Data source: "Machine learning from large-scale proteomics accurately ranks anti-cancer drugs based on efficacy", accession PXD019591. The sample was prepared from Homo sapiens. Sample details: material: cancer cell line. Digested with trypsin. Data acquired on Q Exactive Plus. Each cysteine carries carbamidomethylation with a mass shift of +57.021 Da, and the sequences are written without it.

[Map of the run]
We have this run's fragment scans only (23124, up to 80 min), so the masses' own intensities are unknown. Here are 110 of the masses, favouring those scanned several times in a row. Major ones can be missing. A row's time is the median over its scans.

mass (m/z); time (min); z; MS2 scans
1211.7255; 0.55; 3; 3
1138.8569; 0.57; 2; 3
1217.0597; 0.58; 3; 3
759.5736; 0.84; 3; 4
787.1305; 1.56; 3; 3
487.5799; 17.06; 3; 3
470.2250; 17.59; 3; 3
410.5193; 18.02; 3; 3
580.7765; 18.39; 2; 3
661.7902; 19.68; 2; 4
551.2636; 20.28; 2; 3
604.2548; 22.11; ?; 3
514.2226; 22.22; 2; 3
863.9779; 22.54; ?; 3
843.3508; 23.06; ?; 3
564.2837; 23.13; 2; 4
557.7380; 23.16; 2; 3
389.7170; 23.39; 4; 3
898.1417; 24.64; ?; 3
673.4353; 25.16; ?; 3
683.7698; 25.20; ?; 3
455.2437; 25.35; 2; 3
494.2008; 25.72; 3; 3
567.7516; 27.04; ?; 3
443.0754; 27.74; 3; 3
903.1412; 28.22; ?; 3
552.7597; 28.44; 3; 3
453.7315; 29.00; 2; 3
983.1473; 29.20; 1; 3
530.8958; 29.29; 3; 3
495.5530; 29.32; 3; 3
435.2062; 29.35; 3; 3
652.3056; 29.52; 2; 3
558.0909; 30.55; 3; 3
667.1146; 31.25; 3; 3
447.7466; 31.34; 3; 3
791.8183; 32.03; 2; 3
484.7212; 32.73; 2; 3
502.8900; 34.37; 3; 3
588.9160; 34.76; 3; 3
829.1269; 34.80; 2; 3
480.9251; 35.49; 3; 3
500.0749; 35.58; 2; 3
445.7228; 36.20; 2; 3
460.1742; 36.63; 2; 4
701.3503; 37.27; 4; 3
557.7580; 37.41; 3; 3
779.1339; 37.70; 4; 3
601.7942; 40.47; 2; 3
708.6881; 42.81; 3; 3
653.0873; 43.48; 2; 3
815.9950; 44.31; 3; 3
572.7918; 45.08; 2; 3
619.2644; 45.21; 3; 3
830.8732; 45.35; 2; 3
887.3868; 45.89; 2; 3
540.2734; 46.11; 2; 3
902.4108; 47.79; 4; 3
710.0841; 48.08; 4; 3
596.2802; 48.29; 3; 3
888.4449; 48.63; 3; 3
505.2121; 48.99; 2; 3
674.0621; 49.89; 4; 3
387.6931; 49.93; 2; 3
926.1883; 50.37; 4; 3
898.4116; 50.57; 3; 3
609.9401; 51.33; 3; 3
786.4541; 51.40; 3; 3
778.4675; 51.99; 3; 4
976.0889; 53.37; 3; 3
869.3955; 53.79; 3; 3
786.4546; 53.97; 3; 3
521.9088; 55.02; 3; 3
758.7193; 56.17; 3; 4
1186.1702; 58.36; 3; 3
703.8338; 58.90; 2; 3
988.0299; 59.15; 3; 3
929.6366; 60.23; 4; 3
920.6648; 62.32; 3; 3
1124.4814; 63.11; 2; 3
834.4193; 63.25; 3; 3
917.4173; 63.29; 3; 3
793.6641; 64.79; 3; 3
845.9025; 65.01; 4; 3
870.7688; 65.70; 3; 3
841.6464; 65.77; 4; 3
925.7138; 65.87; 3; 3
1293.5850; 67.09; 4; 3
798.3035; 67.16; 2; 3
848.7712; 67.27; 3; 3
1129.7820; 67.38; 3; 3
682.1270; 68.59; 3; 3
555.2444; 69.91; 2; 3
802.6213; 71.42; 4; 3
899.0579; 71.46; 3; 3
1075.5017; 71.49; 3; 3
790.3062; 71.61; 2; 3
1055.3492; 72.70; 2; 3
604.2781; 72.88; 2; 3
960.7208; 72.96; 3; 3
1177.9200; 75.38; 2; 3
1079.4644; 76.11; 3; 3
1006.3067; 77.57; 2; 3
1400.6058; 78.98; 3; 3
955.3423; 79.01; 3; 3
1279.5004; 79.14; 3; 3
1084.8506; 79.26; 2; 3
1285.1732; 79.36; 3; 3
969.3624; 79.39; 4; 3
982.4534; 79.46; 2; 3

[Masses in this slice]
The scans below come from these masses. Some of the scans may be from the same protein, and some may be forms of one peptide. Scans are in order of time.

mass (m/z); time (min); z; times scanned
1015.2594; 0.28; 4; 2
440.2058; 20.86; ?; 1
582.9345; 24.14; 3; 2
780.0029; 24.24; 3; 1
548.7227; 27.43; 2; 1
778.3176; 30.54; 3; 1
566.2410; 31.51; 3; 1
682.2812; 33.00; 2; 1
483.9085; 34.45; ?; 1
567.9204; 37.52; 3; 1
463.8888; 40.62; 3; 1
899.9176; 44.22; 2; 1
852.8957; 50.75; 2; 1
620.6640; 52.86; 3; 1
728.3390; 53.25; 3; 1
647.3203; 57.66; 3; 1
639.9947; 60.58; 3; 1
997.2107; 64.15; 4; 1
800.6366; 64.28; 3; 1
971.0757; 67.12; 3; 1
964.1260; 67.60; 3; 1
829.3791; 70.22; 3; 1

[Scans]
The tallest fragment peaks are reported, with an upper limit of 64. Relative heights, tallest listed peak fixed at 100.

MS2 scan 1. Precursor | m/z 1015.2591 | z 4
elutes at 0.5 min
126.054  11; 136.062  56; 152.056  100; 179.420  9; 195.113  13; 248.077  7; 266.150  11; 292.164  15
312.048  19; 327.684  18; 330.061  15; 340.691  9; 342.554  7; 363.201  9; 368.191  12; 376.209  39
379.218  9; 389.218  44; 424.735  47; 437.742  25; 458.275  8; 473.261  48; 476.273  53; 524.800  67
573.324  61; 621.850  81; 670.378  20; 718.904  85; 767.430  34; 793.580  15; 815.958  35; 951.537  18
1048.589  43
Assigned peaks: no ion series assigned
Hits: no confident match

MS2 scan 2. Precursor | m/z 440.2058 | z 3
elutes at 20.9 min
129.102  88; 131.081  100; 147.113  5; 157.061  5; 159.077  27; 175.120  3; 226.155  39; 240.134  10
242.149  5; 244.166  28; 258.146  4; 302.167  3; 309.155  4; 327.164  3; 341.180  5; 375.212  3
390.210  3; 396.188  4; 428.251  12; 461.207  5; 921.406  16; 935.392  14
Assigned peaks: 147.113 -> y1+ +K, 921.406 -> y7+, 461.207 -> y7++, 226.155 -> b2+ +KP, 341.180 -> b3+ +D, 396.188 -> b7++, 129.102 -> y1-H2O+
Hits: {"KPDGT[Phospho]VLLS[Phospho]TK": 0.70, "KPDGT[Phospho]VLLST[Phospho]K": 0.25}

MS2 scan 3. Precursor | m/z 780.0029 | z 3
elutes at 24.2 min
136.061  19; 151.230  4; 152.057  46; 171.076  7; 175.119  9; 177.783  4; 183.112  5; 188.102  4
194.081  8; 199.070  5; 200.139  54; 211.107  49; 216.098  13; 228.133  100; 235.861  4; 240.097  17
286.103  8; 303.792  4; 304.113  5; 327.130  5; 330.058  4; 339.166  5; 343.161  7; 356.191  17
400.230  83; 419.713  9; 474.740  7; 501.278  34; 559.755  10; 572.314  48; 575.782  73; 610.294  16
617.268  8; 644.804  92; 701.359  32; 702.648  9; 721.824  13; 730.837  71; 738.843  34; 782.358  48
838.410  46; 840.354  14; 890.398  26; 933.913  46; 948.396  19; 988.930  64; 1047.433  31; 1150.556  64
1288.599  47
Assigned peaks: 175.119 -> y1+ +R, 400.230 -> y4+ +PGA, 501.278 -> y5+ +T, 572.314 -> y6+ +A, 701.359 -> y7+ +E, 838.410 -> y8+ +H, 419.713 -> y8++, 1150.556 -> y11+ +PSQ, 575.782 -> y11++, 840.354 -> y16++, 948.396 -> y18++ +SE, 228.133 -> b2+ +VQ, 356.191 -> b3+ +Q, 474.740 -> y9-H2O++, 610.294 -> y12-H3PO4++, 1047.433 -> y20-NH3++, 211.107 -> b2-NH3+, 339.166 -> b3-NH3+, 200.139 -> a2+, 188.102 -> int. QS-CO, 216.098 -> int. QS, 286.103 -> int. SSE-H2O, 304.113 -> int. SSE
Hits: {"VQQSSESSTSS[Phospho]PSQHEATPGAR": 0.95}

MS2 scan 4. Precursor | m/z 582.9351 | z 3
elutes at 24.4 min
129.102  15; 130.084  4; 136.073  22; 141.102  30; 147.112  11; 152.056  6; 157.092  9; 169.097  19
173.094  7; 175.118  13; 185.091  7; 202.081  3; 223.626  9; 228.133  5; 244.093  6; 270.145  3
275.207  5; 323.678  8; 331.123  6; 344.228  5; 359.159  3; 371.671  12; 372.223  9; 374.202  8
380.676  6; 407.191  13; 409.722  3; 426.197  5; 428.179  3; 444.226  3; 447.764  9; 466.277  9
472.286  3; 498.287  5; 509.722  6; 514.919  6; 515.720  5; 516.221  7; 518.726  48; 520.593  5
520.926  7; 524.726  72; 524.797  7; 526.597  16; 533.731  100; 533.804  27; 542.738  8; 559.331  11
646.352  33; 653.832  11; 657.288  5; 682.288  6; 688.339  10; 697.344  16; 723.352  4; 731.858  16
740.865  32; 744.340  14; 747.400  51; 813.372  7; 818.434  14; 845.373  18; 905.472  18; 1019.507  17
Assigned peaks: 147.112 -> y1+ +K, 275.207 -> y2+ +K, 657.288 -> y5+ +SQS[Phospho], 845.373 -> y7+ +TS, 169.097 -> b2+ +AP, 744.340 -> b8+, 129.102 -> y1-H2O+, 130.084 -> y1-NH3+, 344.228 -> y3-H3PO4+, 472.286 -> y4-H3PO4+, 646.352 -> y6-H3PO4+, 323.678 -> y6-H3PO4++, 747.400 -> y7-H3PO4+, 374.202 -> y7-H3PO4++, 818.434 -> y8-H3PO4+, 409.722 -> y8-H3PO4++, 905.472 -> y9-H3PO4+, 1019.507 -> y10-H3PO4+, 653.832 -> y13-H3PO4++, 697.344 -> y14-H3PO4++, 740.865 -> y15-H3PO4++, 813.372 -> b9-H2O+, 141.102 -> a2+, 228.133 -> a3+
Hits: {"APSSSSLNSATSSQS[Phospho]KK": 0.85, "APSSSSLNSATSS[Phospho]QSKK": 0.10}

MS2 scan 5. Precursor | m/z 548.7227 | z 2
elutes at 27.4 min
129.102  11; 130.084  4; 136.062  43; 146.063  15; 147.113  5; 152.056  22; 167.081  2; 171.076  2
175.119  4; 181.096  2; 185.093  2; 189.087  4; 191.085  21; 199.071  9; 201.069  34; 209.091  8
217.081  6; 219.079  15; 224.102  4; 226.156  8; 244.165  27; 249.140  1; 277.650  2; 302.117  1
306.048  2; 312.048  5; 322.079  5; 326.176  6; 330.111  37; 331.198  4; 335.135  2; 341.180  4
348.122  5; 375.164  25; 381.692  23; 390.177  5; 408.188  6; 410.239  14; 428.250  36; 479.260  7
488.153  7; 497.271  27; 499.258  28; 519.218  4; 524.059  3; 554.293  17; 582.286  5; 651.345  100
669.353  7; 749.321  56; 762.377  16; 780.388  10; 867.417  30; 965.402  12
Assigned peaks: 497.271 -> y6+, 749.321 -> y8+ +T[Phospho]A, 965.402 -> y10+ +SE, 219.079 -> b2+ +MS, 348.122 -> b3+ +E, 651.345 -> y8-H3PO4+, 780.388 -> y9-H3PO4+, 867.417 -> y10-H3PO4+, 201.069 -> b2-H2O+, 330.111 -> b3-H2O+, 191.085 -> a2+, 189.087 -> int. SE-CO, 199.071 -> int. SE-H2O, 217.081 -> int. SE
Hits: {"MSET[Phospho]APAAPAA": 0.40, "something else": 0.60}

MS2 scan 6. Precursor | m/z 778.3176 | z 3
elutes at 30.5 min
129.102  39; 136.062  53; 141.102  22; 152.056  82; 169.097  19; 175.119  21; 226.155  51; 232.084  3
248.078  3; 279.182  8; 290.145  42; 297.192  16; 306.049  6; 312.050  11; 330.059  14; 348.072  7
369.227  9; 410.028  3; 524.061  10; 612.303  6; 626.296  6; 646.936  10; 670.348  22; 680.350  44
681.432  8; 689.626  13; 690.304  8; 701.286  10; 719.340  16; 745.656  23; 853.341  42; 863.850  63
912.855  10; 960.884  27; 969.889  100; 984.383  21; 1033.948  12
Assigned peaks: 175.119 -> y1+ +R, 290.145 -> y2+ +D, 853.341 -> y8+, 984.383 -> y9+ +M, 169.097 -> b2+ +AP, 297.192 -> b3+ +K, 701.286 -> y14-H3PO4++, 863.850 -> y19-H3PO4++, 969.889 -> y21-H3PO4++, 1033.948 -> y22-H3PO4++, 279.182 -> b3-H2O+, 626.296 -> b15-H3PO4++, 141.102 -> a2+, 745.656 -> prec-H3PO4+++, 226.155 -> int. PK
Hits: {"APKPDGPGGGPGGS[Phospho]HMGGNYGDDR": 0.90}

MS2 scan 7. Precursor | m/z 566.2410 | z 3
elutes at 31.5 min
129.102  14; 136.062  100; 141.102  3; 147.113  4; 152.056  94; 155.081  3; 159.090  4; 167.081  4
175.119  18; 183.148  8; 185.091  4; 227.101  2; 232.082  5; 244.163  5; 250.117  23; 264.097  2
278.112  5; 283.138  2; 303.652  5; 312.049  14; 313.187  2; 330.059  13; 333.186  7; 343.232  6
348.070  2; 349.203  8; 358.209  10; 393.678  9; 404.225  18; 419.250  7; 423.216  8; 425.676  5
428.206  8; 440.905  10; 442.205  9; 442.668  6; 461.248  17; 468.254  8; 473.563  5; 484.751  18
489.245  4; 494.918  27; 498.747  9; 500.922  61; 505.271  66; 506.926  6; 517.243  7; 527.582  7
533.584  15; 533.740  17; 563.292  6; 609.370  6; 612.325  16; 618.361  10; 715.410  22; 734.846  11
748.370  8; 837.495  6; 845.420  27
Assigned peaks: 175.119 -> y1+ +R, 333.186 -> y3+ +SA, 404.225 -> y4+ +A, 505.271 -> y5+ +T, 618.361 -> y6+ +L, 715.410 -> y7+ +P, 358.209 -> y7++, 473.563 -> y13+++, 349.203 -> y7-H2O++, 461.248 -> y9-H3PO4++, 612.325 -> y12-H3PO4++, 278.112 -> b3-H3PO4+, 442.668 -> b8-H3PO4++, 533.584 -> prec-H3PO4+++
Hits: {"[Gln->pyro-Glu]-QS[Phospho]PSSKHS[Phospho]PLTASAR": 0.95}

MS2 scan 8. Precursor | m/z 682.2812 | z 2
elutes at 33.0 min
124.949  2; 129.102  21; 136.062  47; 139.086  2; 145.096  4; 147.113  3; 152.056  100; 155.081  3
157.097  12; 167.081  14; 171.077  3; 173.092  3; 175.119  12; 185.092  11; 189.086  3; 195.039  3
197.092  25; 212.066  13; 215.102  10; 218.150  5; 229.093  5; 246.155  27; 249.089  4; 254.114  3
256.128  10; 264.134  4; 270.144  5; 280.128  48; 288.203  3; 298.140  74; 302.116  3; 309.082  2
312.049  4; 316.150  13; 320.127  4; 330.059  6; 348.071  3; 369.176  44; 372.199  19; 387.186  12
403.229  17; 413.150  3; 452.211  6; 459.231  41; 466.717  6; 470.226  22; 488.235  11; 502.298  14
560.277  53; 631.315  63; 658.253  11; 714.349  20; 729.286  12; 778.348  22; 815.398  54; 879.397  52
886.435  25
Assigned peaks: 175.119 -> y1+ +R, 246.155 -> y2+ +A, 413.150 -> y3+ +S[Phospho], 658.253 -> y6+ +TSG, 729.286 -> y7+ +A, 215.102 -> b2+ +[Acetyl]-AT, 316.150 -> b3+ +T, 387.186 -> b4+ +A, 488.235 -> b5+ +T, 372.199 -> y4-H3PO4+, 459.231 -> y5-H3PO4+, 560.277 -> y6-H3PO4+, 631.315 -> y7-H3PO4+, 778.348 -> y8-H3PO4+, 879.397 -> y9-H3PO4+, 197.092 -> b2-H2O+, 298.140 -> b3-H2O+, 369.176 -> b4-H2O+, 470.226 -> b5-H2O+, 145.096 -> int. TA-CO, 155.081 -> int. TA-H2O, 171.077 -> int. TS-H2O, 173.092 -> int. TA, 189.086 -> int. TS, 249.089 -> int. TM[Oxidation], 302.116 -> int. ATM[Oxidation]-H2O, 320.127 -> int. ATM[Oxidation]
Hits: {"[Acetyl]-ATTATM[Oxidation]ATSGS[Phospho]AR": 0.95}

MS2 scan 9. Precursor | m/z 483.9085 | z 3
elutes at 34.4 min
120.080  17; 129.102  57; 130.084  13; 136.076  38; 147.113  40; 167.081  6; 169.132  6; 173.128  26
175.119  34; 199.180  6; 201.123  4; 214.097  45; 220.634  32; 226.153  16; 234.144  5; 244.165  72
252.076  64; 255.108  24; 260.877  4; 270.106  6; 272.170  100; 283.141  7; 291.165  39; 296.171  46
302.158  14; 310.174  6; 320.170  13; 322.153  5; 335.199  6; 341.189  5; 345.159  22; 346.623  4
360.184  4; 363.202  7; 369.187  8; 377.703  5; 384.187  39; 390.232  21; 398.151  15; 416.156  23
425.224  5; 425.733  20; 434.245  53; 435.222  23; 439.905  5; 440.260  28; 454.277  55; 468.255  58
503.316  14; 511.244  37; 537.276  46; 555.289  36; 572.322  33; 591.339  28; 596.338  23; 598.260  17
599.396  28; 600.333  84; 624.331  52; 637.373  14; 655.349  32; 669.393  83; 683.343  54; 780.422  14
Assigned peaks: 147.113 -> y1+ +K, 234.144 -> y2+ +S, 291.165 -> y3+ +G, 390.232 -> y4+ +V, 503.316 -> y5+ +L, 384.187 -> y7++ +PS[Phospho], 369.187 -> b3+ +DRP, 468.255 -> b4+ +V, 555.289 -> b5+ +S, 683.343 -> b6+ +Q, 129.102 -> y1-H2O+, 130.084 -> y1-NH3+, 669.393 -> y7-H3PO4+, 335.199 -> y7-H3PO4++, 255.108 -> b2-NH3+, 537.276 -> b5-H2O+, 341.189 -> a3+, 440.260 -> a4+, 655.349 -> a6+
Hits: {"DRPVSQPS[Phospho]LVGSK": 0.99}

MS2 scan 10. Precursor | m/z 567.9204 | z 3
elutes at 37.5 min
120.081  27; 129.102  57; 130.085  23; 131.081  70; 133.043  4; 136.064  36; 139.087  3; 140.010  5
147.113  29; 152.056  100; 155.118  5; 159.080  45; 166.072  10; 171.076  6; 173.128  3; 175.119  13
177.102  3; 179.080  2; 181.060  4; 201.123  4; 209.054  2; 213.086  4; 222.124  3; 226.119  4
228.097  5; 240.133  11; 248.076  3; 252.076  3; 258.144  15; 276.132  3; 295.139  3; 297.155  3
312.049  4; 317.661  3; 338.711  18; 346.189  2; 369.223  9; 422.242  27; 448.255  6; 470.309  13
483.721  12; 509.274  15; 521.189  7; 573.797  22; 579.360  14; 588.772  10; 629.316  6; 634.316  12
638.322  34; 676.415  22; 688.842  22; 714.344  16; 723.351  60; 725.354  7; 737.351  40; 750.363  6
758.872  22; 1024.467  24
Assigned peaks: 147.113 -> y1+ +K, 422.242 -> y3+ +FQ, 634.316 -> y5+ +PD, 317.661 -> y5++, 509.274 -> y8++ +LRN, 573.797 -> y9++ +E, 638.322 -> y10++ +E, 688.842 -> y11++ +T, 129.102 -> y1-H2O+, 130.085 -> y1-NH3+, 258.144 -> y2-NH3+, 629.316 -> y10-H2O++, 723.351 -> y12-H3PO4++, 758.872 -> y13-H3PO4++, 228.097 -> b3-H3PO4+, 131.081 -> a2+, 213.086 -> int. PD, 276.132 -> int. FQ, 120.081 -> immonium F
Hits: {"SAS[Phospho]TEELRNPDFQK": 0.95}

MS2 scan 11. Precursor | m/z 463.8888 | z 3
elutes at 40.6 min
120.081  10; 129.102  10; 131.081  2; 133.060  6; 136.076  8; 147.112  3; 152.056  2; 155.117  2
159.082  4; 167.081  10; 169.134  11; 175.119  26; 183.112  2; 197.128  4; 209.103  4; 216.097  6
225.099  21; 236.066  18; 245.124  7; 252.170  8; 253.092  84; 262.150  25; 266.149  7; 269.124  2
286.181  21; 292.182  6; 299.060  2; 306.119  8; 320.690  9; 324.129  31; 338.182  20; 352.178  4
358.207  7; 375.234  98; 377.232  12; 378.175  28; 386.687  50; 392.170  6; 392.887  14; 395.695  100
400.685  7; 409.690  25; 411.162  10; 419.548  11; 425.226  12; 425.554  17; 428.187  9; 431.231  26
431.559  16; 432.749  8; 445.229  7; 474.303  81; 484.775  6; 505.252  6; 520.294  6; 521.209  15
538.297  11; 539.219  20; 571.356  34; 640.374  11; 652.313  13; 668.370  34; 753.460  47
Assigned peaks: 175.119 -> y1+ +R, 262.150 -> y2+ +S, 375.234 -> y3+ +L, 474.303 -> y4+ +V, 571.356 -> y5+ +P, 286.181 -> y5++, 253.092 -> b2+ +DH, 324.129 -> b3+ +A, 411.162 -> b4+ +S, 539.219 -> b5+ +Q, 245.124 -> y2-NH3+, 358.207 -> y3-NH3+, 640.374 -> y6-H3PO4+, 320.690 -> y6-H3PO4++, 753.460 -> y7-H3PO4+, 377.232 -> y7-H3PO4++, 484.775 -> y9-H3PO4++, 520.294 -> y10-H3PO4++, 306.119 -> b3-H2O+, 521.209 -> b5-H2O+, 409.690 -> b8-H3PO4++, 225.099 -> a2+, 431.231 -> prec-H3PO4+++, 169.134 -> int. PV-CO, 197.128 -> int. PV, 209.103 -> int. HA, 216.097 -> int. SQ
Hits: {"DHASQLS[Phospho]PVLSR": 0.99}

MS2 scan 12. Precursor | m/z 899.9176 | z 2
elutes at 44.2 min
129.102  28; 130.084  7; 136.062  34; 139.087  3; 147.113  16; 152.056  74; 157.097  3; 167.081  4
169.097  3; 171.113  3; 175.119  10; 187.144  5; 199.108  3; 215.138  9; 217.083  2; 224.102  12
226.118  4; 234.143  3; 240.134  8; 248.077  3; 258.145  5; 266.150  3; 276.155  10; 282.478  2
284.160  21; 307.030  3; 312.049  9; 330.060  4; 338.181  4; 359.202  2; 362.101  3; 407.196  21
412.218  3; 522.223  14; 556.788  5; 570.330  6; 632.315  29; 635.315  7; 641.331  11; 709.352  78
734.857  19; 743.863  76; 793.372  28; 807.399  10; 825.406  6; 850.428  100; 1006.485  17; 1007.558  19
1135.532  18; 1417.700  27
Assigned peaks: 147.113 -> y1+ +K, 276.155 -> y2+ +E, 407.196 -> y3+ +M, 522.223 -> y4+ +D, 793.372 -> y7+ +SAL, 1006.485 -> y9+ +NV, 1135.532 -> y10+ +E, 632.315 -> y11++ +K, 1417.700 -> y13+ +PG, 709.352 -> y13++, 215.138 -> b2+ +TL, 129.102 -> y1-H2O+, 130.084 -> y1-NH3+, 258.145 -> y2-H2O+, 743.863 -> y14-H3PO4++, 284.160 -> b3-H3PO4+, 187.144 -> a2+, 412.218 -> int. PGKE
Hits: {"TLS[Phospho]PGKENVSALDMEK": 0.99}

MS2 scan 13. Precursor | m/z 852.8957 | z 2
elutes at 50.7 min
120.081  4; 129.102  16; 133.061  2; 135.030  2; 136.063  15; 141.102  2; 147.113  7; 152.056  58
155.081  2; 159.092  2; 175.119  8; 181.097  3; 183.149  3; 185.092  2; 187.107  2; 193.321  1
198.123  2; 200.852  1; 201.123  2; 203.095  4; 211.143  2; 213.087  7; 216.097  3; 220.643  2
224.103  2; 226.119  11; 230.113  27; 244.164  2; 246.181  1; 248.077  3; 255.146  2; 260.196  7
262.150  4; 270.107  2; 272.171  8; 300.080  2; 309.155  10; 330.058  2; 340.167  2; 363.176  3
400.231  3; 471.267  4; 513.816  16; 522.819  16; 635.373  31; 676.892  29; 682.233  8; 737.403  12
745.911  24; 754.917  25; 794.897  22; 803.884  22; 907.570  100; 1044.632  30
Assigned peaks: 175.119 -> y1+ +R, 272.171 -> y2+ +P, 400.231 -> y3+ +Q, 471.267 -> y4+ +A, 907.570 -> y8+, 1044.632 -> y9+ +H, 522.819 -> y9++, 635.373 -> y11++ +PQ, 255.146 -> y2-NH3+, 676.892 -> y12-H3PO4++, 363.176 -> int. PQH
Hits: {"S[Phospho]ST[Phospho]PQHPLLLAQPR": 0.70, "SS[Phospho]T[Phospho]PQHPLLLAQPR": 0.25}

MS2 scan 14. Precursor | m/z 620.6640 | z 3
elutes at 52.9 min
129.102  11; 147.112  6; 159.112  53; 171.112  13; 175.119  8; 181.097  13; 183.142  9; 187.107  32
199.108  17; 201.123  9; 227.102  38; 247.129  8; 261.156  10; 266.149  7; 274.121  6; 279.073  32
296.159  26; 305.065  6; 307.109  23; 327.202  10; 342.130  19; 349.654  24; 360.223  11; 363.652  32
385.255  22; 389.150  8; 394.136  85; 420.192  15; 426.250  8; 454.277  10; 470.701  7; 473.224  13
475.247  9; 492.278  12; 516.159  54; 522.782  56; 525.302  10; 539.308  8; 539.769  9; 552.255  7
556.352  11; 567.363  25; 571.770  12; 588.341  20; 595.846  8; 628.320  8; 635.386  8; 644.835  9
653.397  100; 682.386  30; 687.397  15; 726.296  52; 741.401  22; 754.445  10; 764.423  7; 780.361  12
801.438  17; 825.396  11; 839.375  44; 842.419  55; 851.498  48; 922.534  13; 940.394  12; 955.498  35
Assigned peaks: 147.112 -> y1+ +K, 653.397 -> y6+, 327.202 -> y6++, 754.445 -> y7+ +T, 851.498 -> y8+ +P, 426.250 -> y8++, 922.534 -> y9+ +A, 305.065 -> b2+ +HS[Phospho], 516.159 -> b4+ +PN, 307.109 -> b5++ +P, 726.296 -> b6+ +L, 363.652 -> b6++, 839.375 -> b7+ +L, 420.192 -> b7++, 129.102 -> y1-H2O+, 628.320 -> b6-H3PO4+, 741.401 -> b7-H3PO4+, 266.149 -> int. PPA, 296.159 -> int. PTP
Hits: {"HS[Phospho]PNPLLVAPTPPALQK": 0.99}

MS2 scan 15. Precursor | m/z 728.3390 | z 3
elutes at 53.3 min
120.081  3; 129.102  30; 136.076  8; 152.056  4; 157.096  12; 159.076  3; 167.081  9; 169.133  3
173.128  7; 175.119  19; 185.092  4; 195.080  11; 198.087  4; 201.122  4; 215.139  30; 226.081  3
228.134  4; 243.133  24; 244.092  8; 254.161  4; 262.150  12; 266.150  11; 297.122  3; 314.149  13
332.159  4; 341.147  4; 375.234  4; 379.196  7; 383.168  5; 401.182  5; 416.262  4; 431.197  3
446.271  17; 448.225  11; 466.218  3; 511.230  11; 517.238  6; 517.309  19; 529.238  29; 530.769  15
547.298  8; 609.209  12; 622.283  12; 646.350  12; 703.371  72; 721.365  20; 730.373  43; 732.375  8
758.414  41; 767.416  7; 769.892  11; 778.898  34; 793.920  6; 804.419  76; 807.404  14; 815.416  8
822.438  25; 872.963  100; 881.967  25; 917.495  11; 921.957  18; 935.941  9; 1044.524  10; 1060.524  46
Assigned peaks: 175.119 -> y1+ +R, 262.150 -> y2+ +S, 375.234 -> y3+ +I, 446.271 -> y4+ +A, 517.309 -> y5+ +A, 646.350 -> y6+ +E, 703.371 -> y7+ +G, 804.419 -> y8+ +T, 917.495 -> y9+ +L, 730.373 -> y15++, 778.898 -> y16++ +P, 721.365 -> y15-H2O++, 769.892 -> y16-H2O++, 198.087 -> b3-H3PO4+, 529.238 -> b6-H3PO4+, 609.209 -> b6-H2O+, 314.149 -> int. PFS-H2O, 332.159 -> int. PFS, 379.196 -> int. SPPP, 120.081 -> immonium F
Hits: {"AGS[Phospho]PFSPPPSSSSLTGEAAISR": 0.65, "AGSPFS[Phospho]PPPSSSSLTGEAAISR": 0.30}

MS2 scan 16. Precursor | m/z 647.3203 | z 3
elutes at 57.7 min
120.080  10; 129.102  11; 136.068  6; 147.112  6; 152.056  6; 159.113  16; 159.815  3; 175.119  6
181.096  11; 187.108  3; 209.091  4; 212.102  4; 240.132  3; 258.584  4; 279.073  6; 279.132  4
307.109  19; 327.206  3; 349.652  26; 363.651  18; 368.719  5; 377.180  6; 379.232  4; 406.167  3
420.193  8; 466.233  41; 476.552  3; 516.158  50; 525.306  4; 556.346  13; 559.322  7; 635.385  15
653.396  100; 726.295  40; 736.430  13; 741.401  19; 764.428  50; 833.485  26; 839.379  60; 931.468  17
Relative to scan 14, the neutral mass is about 79.97 Da heavier. The peaks in common include scan 14's b5++, b6+, b6++, b7+, b7++, y1+, y6+ and y6++. Moved by the same mass, divided by the ion's charge: that scan's y8+ to 931.468, y8++ to 466.233.
Assigned peaks: 147.112 -> y1+ +K, 556.346 -> y5+, 653.396 -> y6+ +P, 327.206 -> y6++, 931.468 -> y8+ +PT[Phospho], 466.233 -> y8++, 516.158 -> b4+, 258.584 -> b4++, 307.109 -> b5++ +P, 726.295 -> b6+ +L, 363.651 -> b6++, 839.379 -> b7+ +L, 420.193 -> b7++, 129.102 -> y1-H2O+, 736.430 -> y7-H3PO4+, 368.719 -> y7-H3PO4++, 833.485 -> y8-H3PO4+, 741.401 -> b7-H3PO4+, 212.102 -> int. PN, 279.073 -> int. PT[Phospho], 379.232 -> int. PPAL
Hits: {"HS[Phospho]PNPLLVAPT[Phospho]PPALQK": 0.99}

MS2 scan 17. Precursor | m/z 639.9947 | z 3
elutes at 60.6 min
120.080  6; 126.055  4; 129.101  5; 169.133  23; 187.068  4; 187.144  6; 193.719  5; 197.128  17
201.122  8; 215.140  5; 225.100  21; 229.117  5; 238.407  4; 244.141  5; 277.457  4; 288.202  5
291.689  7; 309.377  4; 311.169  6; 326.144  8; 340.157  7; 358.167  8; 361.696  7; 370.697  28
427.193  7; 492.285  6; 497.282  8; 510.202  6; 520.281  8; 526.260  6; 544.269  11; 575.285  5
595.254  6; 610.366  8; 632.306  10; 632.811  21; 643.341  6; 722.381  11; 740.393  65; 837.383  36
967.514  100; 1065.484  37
Assigned peaks: 358.167 -> y3+ +HTT, 544.269 -> y5+ +VS, 643.341 -> y6+ +V, 740.393 -> y7+ +P, 370.697 -> y7++, 244.141 -> b2+ +SR, 595.254 -> b5+ +LS[Phospho]A, 837.383 -> b7+ +IE, 1065.484 -> b9+ +ID, 340.157 -> y3-H2O+, 427.193 -> y4-H2O+, 526.260 -> y5-H2O+, 722.381 -> y7-H2O+, 361.696 -> y7-H2O++, 497.282 -> b5-H3PO4+, 610.366 -> b6-H3PO4+, 967.514 -> b9-H3PO4+, 169.133 -> int. PV-CO, 197.128 -> int. PV, 201.122 -> int. ID-CO, 229.117 -> int. ID, 326.144 -> int. SHT, 520.281 -> int. PVVSH
Hits: {"SRLS[Phospho]AIEIDIPVVSHTT": 0.80, "S[Phospho]RLSAIEIDIPVVSHTT": 0.15}

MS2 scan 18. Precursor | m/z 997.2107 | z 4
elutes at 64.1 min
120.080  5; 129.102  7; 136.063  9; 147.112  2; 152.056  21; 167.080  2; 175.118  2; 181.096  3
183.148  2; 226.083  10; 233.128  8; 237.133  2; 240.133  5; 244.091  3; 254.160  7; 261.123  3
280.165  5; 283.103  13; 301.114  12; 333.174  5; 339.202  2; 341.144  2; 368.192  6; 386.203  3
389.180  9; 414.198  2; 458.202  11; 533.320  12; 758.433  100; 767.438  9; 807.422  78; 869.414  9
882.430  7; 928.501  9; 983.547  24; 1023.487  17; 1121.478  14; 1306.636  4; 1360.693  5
Assigned peaks: 147.112 -> y1+ +K, 333.174 -> y3+ +GE, 758.433 -> y7+, 983.547 -> y10+ +PGA, 1360.693 -> y13+ +PLS[Phospho], 807.422 -> y15++ +PR, 244.091 -> b2+ +EN, 301.114 -> b3+ +G, 414.198 -> b4+ +L, 129.102 -> y1-H2O+, 386.203 -> y4-H2O+, 928.501 -> y18-H3PO4++, 226.083 -> b2-H2O+, 283.103 -> b3-H2O+, 233.128 -> int. PY-CO, 254.160 -> int. PR, 261.123 -> int. PY, 339.202 -> int. PGAL, 341.144 -> int. PQD, 389.180 -> int. PYQ
Hits: {"ENGLPYQS[Phospho]PSVPGSMKLS[Phospho]PQDPRPLS[Phospho]PGALQLAGEK": 0.40, "ENGLPYQSPS[Phospho]VPGSMKLS[Phospho]PQDPRPLS[Phospho]PGALQLAGEK": 0.10, "ENGLPYQS[Phospho]PS[Phospho]VPGSMKLSPQDPRPLS[Phospho]PGALQLAGEK": 0.10, "ENGLPYQS[Phospho]PSVPGS[Phospho]MKLSPQDPRPLS[Phospho]PGALQLAGEK": 0.10, "something else": 0.30}

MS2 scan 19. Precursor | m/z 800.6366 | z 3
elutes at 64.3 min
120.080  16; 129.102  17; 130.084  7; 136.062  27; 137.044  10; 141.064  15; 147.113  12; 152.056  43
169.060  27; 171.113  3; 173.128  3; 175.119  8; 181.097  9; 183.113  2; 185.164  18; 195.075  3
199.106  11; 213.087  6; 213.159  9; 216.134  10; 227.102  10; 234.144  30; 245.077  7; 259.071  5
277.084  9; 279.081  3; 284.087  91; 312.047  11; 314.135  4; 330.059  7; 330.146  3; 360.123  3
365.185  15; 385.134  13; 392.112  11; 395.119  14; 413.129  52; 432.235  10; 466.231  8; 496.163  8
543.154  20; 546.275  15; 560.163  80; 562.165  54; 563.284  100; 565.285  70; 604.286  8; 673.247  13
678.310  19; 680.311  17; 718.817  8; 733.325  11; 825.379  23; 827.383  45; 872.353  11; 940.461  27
Assigned peaks: no ion series assigned
Hits: no confident match

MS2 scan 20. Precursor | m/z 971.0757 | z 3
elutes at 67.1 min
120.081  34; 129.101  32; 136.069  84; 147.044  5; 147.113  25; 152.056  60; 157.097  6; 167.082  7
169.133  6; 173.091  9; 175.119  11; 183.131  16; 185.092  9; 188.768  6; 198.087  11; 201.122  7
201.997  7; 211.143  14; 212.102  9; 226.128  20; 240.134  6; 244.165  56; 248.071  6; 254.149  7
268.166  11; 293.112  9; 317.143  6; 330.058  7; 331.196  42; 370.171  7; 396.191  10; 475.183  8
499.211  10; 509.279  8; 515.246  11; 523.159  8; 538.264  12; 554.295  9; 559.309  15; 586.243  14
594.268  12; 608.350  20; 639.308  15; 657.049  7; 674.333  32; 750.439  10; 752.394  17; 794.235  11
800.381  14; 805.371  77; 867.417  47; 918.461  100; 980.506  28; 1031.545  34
Assigned peaks: 147.113 -> y1+ +K, 244.165 -> y2+ +P, 331.196 -> y3+ +S, 559.309 -> y5+ +DL, 674.333 -> y6+ +D, 805.371 -> y7+ +M, 918.461 -> y8+ +L, 1031.545 -> y9+ +I, 317.143 -> b4+, 800.381 -> b9+, 129.101 -> y1-H2O+, 157.097 -> y3-H2O++, 198.087 -> b3-H2O+, 370.171 -> b5-H2O+, 499.211 -> b6-H2O+, 586.243 -> b7-H2O+, 167.082 -> int. SP-H2O, 173.091 -> int. AT, 185.092 -> int. SP, 201.122 -> int. LS, 248.071 -> int. CS, 268.166 -> int. PVA, 475.183 -> int. LMDD, 120.081 -> immonium F
Hits: {"GSATAESPVACSNSCS[Phospho]SFILMDDLSPK": 0.30, "GSATAESPVACSNSCSS[Phospho]FILMDDLSPK": 0.30, "GSATAESPVACSNS[Phospho]CSSFILMDDLSPK": 0.10, "GSATAESPVACS[Phospho]NSCSSFILMDDLSPK": 0.05, "something else": 0.25}

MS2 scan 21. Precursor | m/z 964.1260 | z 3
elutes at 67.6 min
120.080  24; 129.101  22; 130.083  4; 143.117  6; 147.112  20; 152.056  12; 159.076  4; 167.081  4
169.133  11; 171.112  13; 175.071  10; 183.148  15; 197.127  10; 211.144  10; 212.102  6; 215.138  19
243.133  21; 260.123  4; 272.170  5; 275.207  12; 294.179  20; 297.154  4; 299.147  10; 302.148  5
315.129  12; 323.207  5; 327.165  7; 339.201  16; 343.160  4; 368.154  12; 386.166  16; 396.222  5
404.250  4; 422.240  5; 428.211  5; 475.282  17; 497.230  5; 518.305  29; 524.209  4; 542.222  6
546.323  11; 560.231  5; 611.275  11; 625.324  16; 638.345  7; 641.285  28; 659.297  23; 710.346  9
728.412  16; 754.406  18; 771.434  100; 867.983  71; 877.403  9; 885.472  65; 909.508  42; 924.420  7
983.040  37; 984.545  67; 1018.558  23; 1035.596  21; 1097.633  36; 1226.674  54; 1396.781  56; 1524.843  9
Assigned peaks: 147.112 -> y1+ +K, 275.207 -> y2+ +K, 404.250 -> y3+ +E, 475.282 -> y4+ +A, 546.323 -> y5+ +A, 771.434 -> y7+ +PQ, 885.472 -> y8+ +N, 984.545 -> y9+ +V, 1097.633 -> y10+ +I, 1226.674 -> y11+ +E, 1396.781 -> y13+ +GL, 1524.843 -> y14+ +Q, 867.983 -> y16++ +PL, 175.071 -> b2+ +SS, 129.101 -> y1-H2O+, 754.406 -> y7-NH3+, 909.508 -> y17-H3PO4++, 983.040 -> y18-H3PO4++, 1018.558 -> y19-H3PO4++, 315.129 -> b4-H2O+, 386.166 -> b5-H2O+, 560.231 -> b7-H3PO4+, 659.297 -> b8-H3PO4+, 877.403 -> b10-H3PO4+, 143.117 -> int. VA-CO, 159.076 -> int. GT, 171.112 -> int. VA, 183.148 -> int. PL-CO, 211.144 -> int. PL, 212.102 -> int. NP, 215.138 -> int. LE-CO, 243.133 -> int. LE, 297.154 -> int. PQA, 339.201 -> int. PLQ, 396.222 -> int. PLQG, 428.211 -> int. QGLE, 497.230 -> int. PQAAE, 625.324 -> int. PQAAEK, 638.345 -> int. PLQGLE, 120.080 -> immonium F
Hits: {"SSGTAS[Phospho]SVAFT[Phospho]PLQGLEIVNPQAAEKK": 0.35, "SSGTASS[Phospho]VAFT[Phospho]PLQGLEIVNPQAAEKK": 0.30, "SSGT[Phospho]ASSVAFT[Phospho]PLQGLEIVNPQAAEKK": 0.25}

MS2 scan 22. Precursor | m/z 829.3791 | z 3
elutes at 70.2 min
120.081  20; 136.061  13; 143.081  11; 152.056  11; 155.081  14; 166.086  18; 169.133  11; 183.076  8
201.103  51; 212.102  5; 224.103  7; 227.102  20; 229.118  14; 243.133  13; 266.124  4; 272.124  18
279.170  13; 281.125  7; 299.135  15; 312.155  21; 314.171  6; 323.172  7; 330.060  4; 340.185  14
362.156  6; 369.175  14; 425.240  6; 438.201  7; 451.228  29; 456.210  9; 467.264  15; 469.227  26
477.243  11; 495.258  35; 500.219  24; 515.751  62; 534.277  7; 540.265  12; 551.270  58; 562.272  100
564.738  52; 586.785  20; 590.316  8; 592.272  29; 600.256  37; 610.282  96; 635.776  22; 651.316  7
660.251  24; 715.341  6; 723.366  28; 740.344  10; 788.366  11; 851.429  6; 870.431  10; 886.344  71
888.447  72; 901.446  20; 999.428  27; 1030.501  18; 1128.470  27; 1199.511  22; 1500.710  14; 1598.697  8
Assigned peaks: 166.086 -> y1+ +F, 279.170 -> y2+ +L, 590.316 -> y5+ +PVD, 888.447 -> y9+, 266.124 -> b2+ +HQ, 660.251 -> b5+ +NS[Phospho]L, 886.344 -> b7+ +PE, 999.428 -> b8+ +L, 500.219 -> b8++, 1128.470 -> b9+ +E, 564.738 -> b9++, 1199.511 -> b10+ +A, 600.256 -> b10++, 635.776 -> b11++ +A, 870.431 -> y9-H2O+, 362.156 -> b3-H2O+, 562.272 -> b5-H3PO4+, 788.366 -> b7-H3PO4+, 901.446 -> b8-H3PO4+, 451.228 -> b8-H3PO4++, 1030.501 -> b9-H3PO4+, 515.751 -> b9-H3PO4++, 551.270 -> b10-H3PO4++, 586.785 -> b11-H3PO4++, 715.341 -> b14-H3PO4++, 1500.710 -> b15-H3PO4+, 143.081 -> int. AA, 155.081 -> int. PG, 227.102 -> int. PE, 229.118 -> int. DL, 243.133 -> int. EL, 272.124 -> int. EAA, 299.135 -> int. PGSG, 312.155 -> int. PVD, 314.171 -> int. LEA, 340.185 -> int. LPE, 369.175 -> int. GPVD, 425.240 -> int. PVDL, 469.227 -> int. PELE, 495.258 -> int. PGSGPV, 540.265 -> int. PELEA, 120.081 -> immonium F
Hits: {"HQNS[Phospho]LPELEAAEAGAPGSGPVDLF": 0.99}

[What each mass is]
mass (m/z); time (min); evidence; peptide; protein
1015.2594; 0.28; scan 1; unknown; -
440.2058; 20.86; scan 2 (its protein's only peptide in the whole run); KPDGT[Phospho]VLLS[Phospho]TK (site uncertain); TIE1 (rests on one peptide)
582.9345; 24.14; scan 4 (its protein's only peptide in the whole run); APSSSSLNSATSSQS[Phospho]KK (site uncertain); DNAJC21 (rests on one peptide)
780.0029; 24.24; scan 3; VQQSSESSTSS[Phospho]PSQHEATPGAR; ZC3H11A (or a close relative)
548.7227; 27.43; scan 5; MSET[Phospho]APAAPAA (only a guess); H1-4 (or a close relative), if the peptide is right
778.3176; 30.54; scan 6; APKPDGPGGGPGGS[Phospho]HMGGNYGDDR; FUS
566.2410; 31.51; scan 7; [Gln->pyro-Glu]-QS[Phospho]PSSKHS[Phospho]PLTASAR; DOT1L
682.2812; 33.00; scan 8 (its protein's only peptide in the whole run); [Acetyl]-ATTATM[Oxidation]ATSGS[Phospho]AR; EIF4A3 (rests on one peptide)
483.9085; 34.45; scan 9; DRPVSQPS[Phospho]LVGSK; WNK1
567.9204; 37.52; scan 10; SAS[Phospho]TEELRNPDFQK; KANK1
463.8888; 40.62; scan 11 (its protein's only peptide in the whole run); DHASQLS[Phospho]PVLSR; ZC3H3 (rests on one peptide)
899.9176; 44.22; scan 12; TLS[Phospho]PGKENVSALDMEK; PNN
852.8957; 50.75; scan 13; S[Phospho]ST[Phospho]PQHPLLLAQPR (site uncertain); DOT1L
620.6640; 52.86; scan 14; HS[Phospho]PNPLLVAPTPPALQK; DOT1L
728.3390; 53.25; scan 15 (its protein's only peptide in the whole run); AGS[Phospho]PFSPPPSSSSLTGEAAISR (site uncertain); PDLIM2 (rests on one peptide)
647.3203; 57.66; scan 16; HS[Phospho]PNPLLVAPT[Phospho]PPALQK; DOT1L
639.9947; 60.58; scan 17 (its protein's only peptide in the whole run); SRLS[Phospho]AIEIDIPVVSHTT (site uncertain); CLDN12 (rests on one peptide)
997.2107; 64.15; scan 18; ENGLPYQS[Phospho]PSVPGSMKLS[Phospho]PQDPRPLS[Phospho]PGALQLAGEK (only a guess); DOT1L, if the peptide is right
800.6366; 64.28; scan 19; unknown; -
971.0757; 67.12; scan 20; GSATAESPVACSNSCS[Phospho]SFILMDDLSPK (only a guess); PABIR2, if the peptide is right
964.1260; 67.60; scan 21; SSGTAS[Phospho]SVAFT[Phospho]PLQGLEIVNPQAAEKK (site uncertain); PRPF31
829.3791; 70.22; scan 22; HQNS[Phospho]LPELEAAEAGAPGSGPVDLF; LENG1

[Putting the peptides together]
- Scans 7, 13, 14 and 16: 3 peptides of Histone-lysine N-methyltransferase, H3 lysine-79 specific (DOT1L, Q8TEK3). These scans cover residues 470-486, 982-995 and 1058-1072 of its 1537 residues. Scan 18 may belong here too.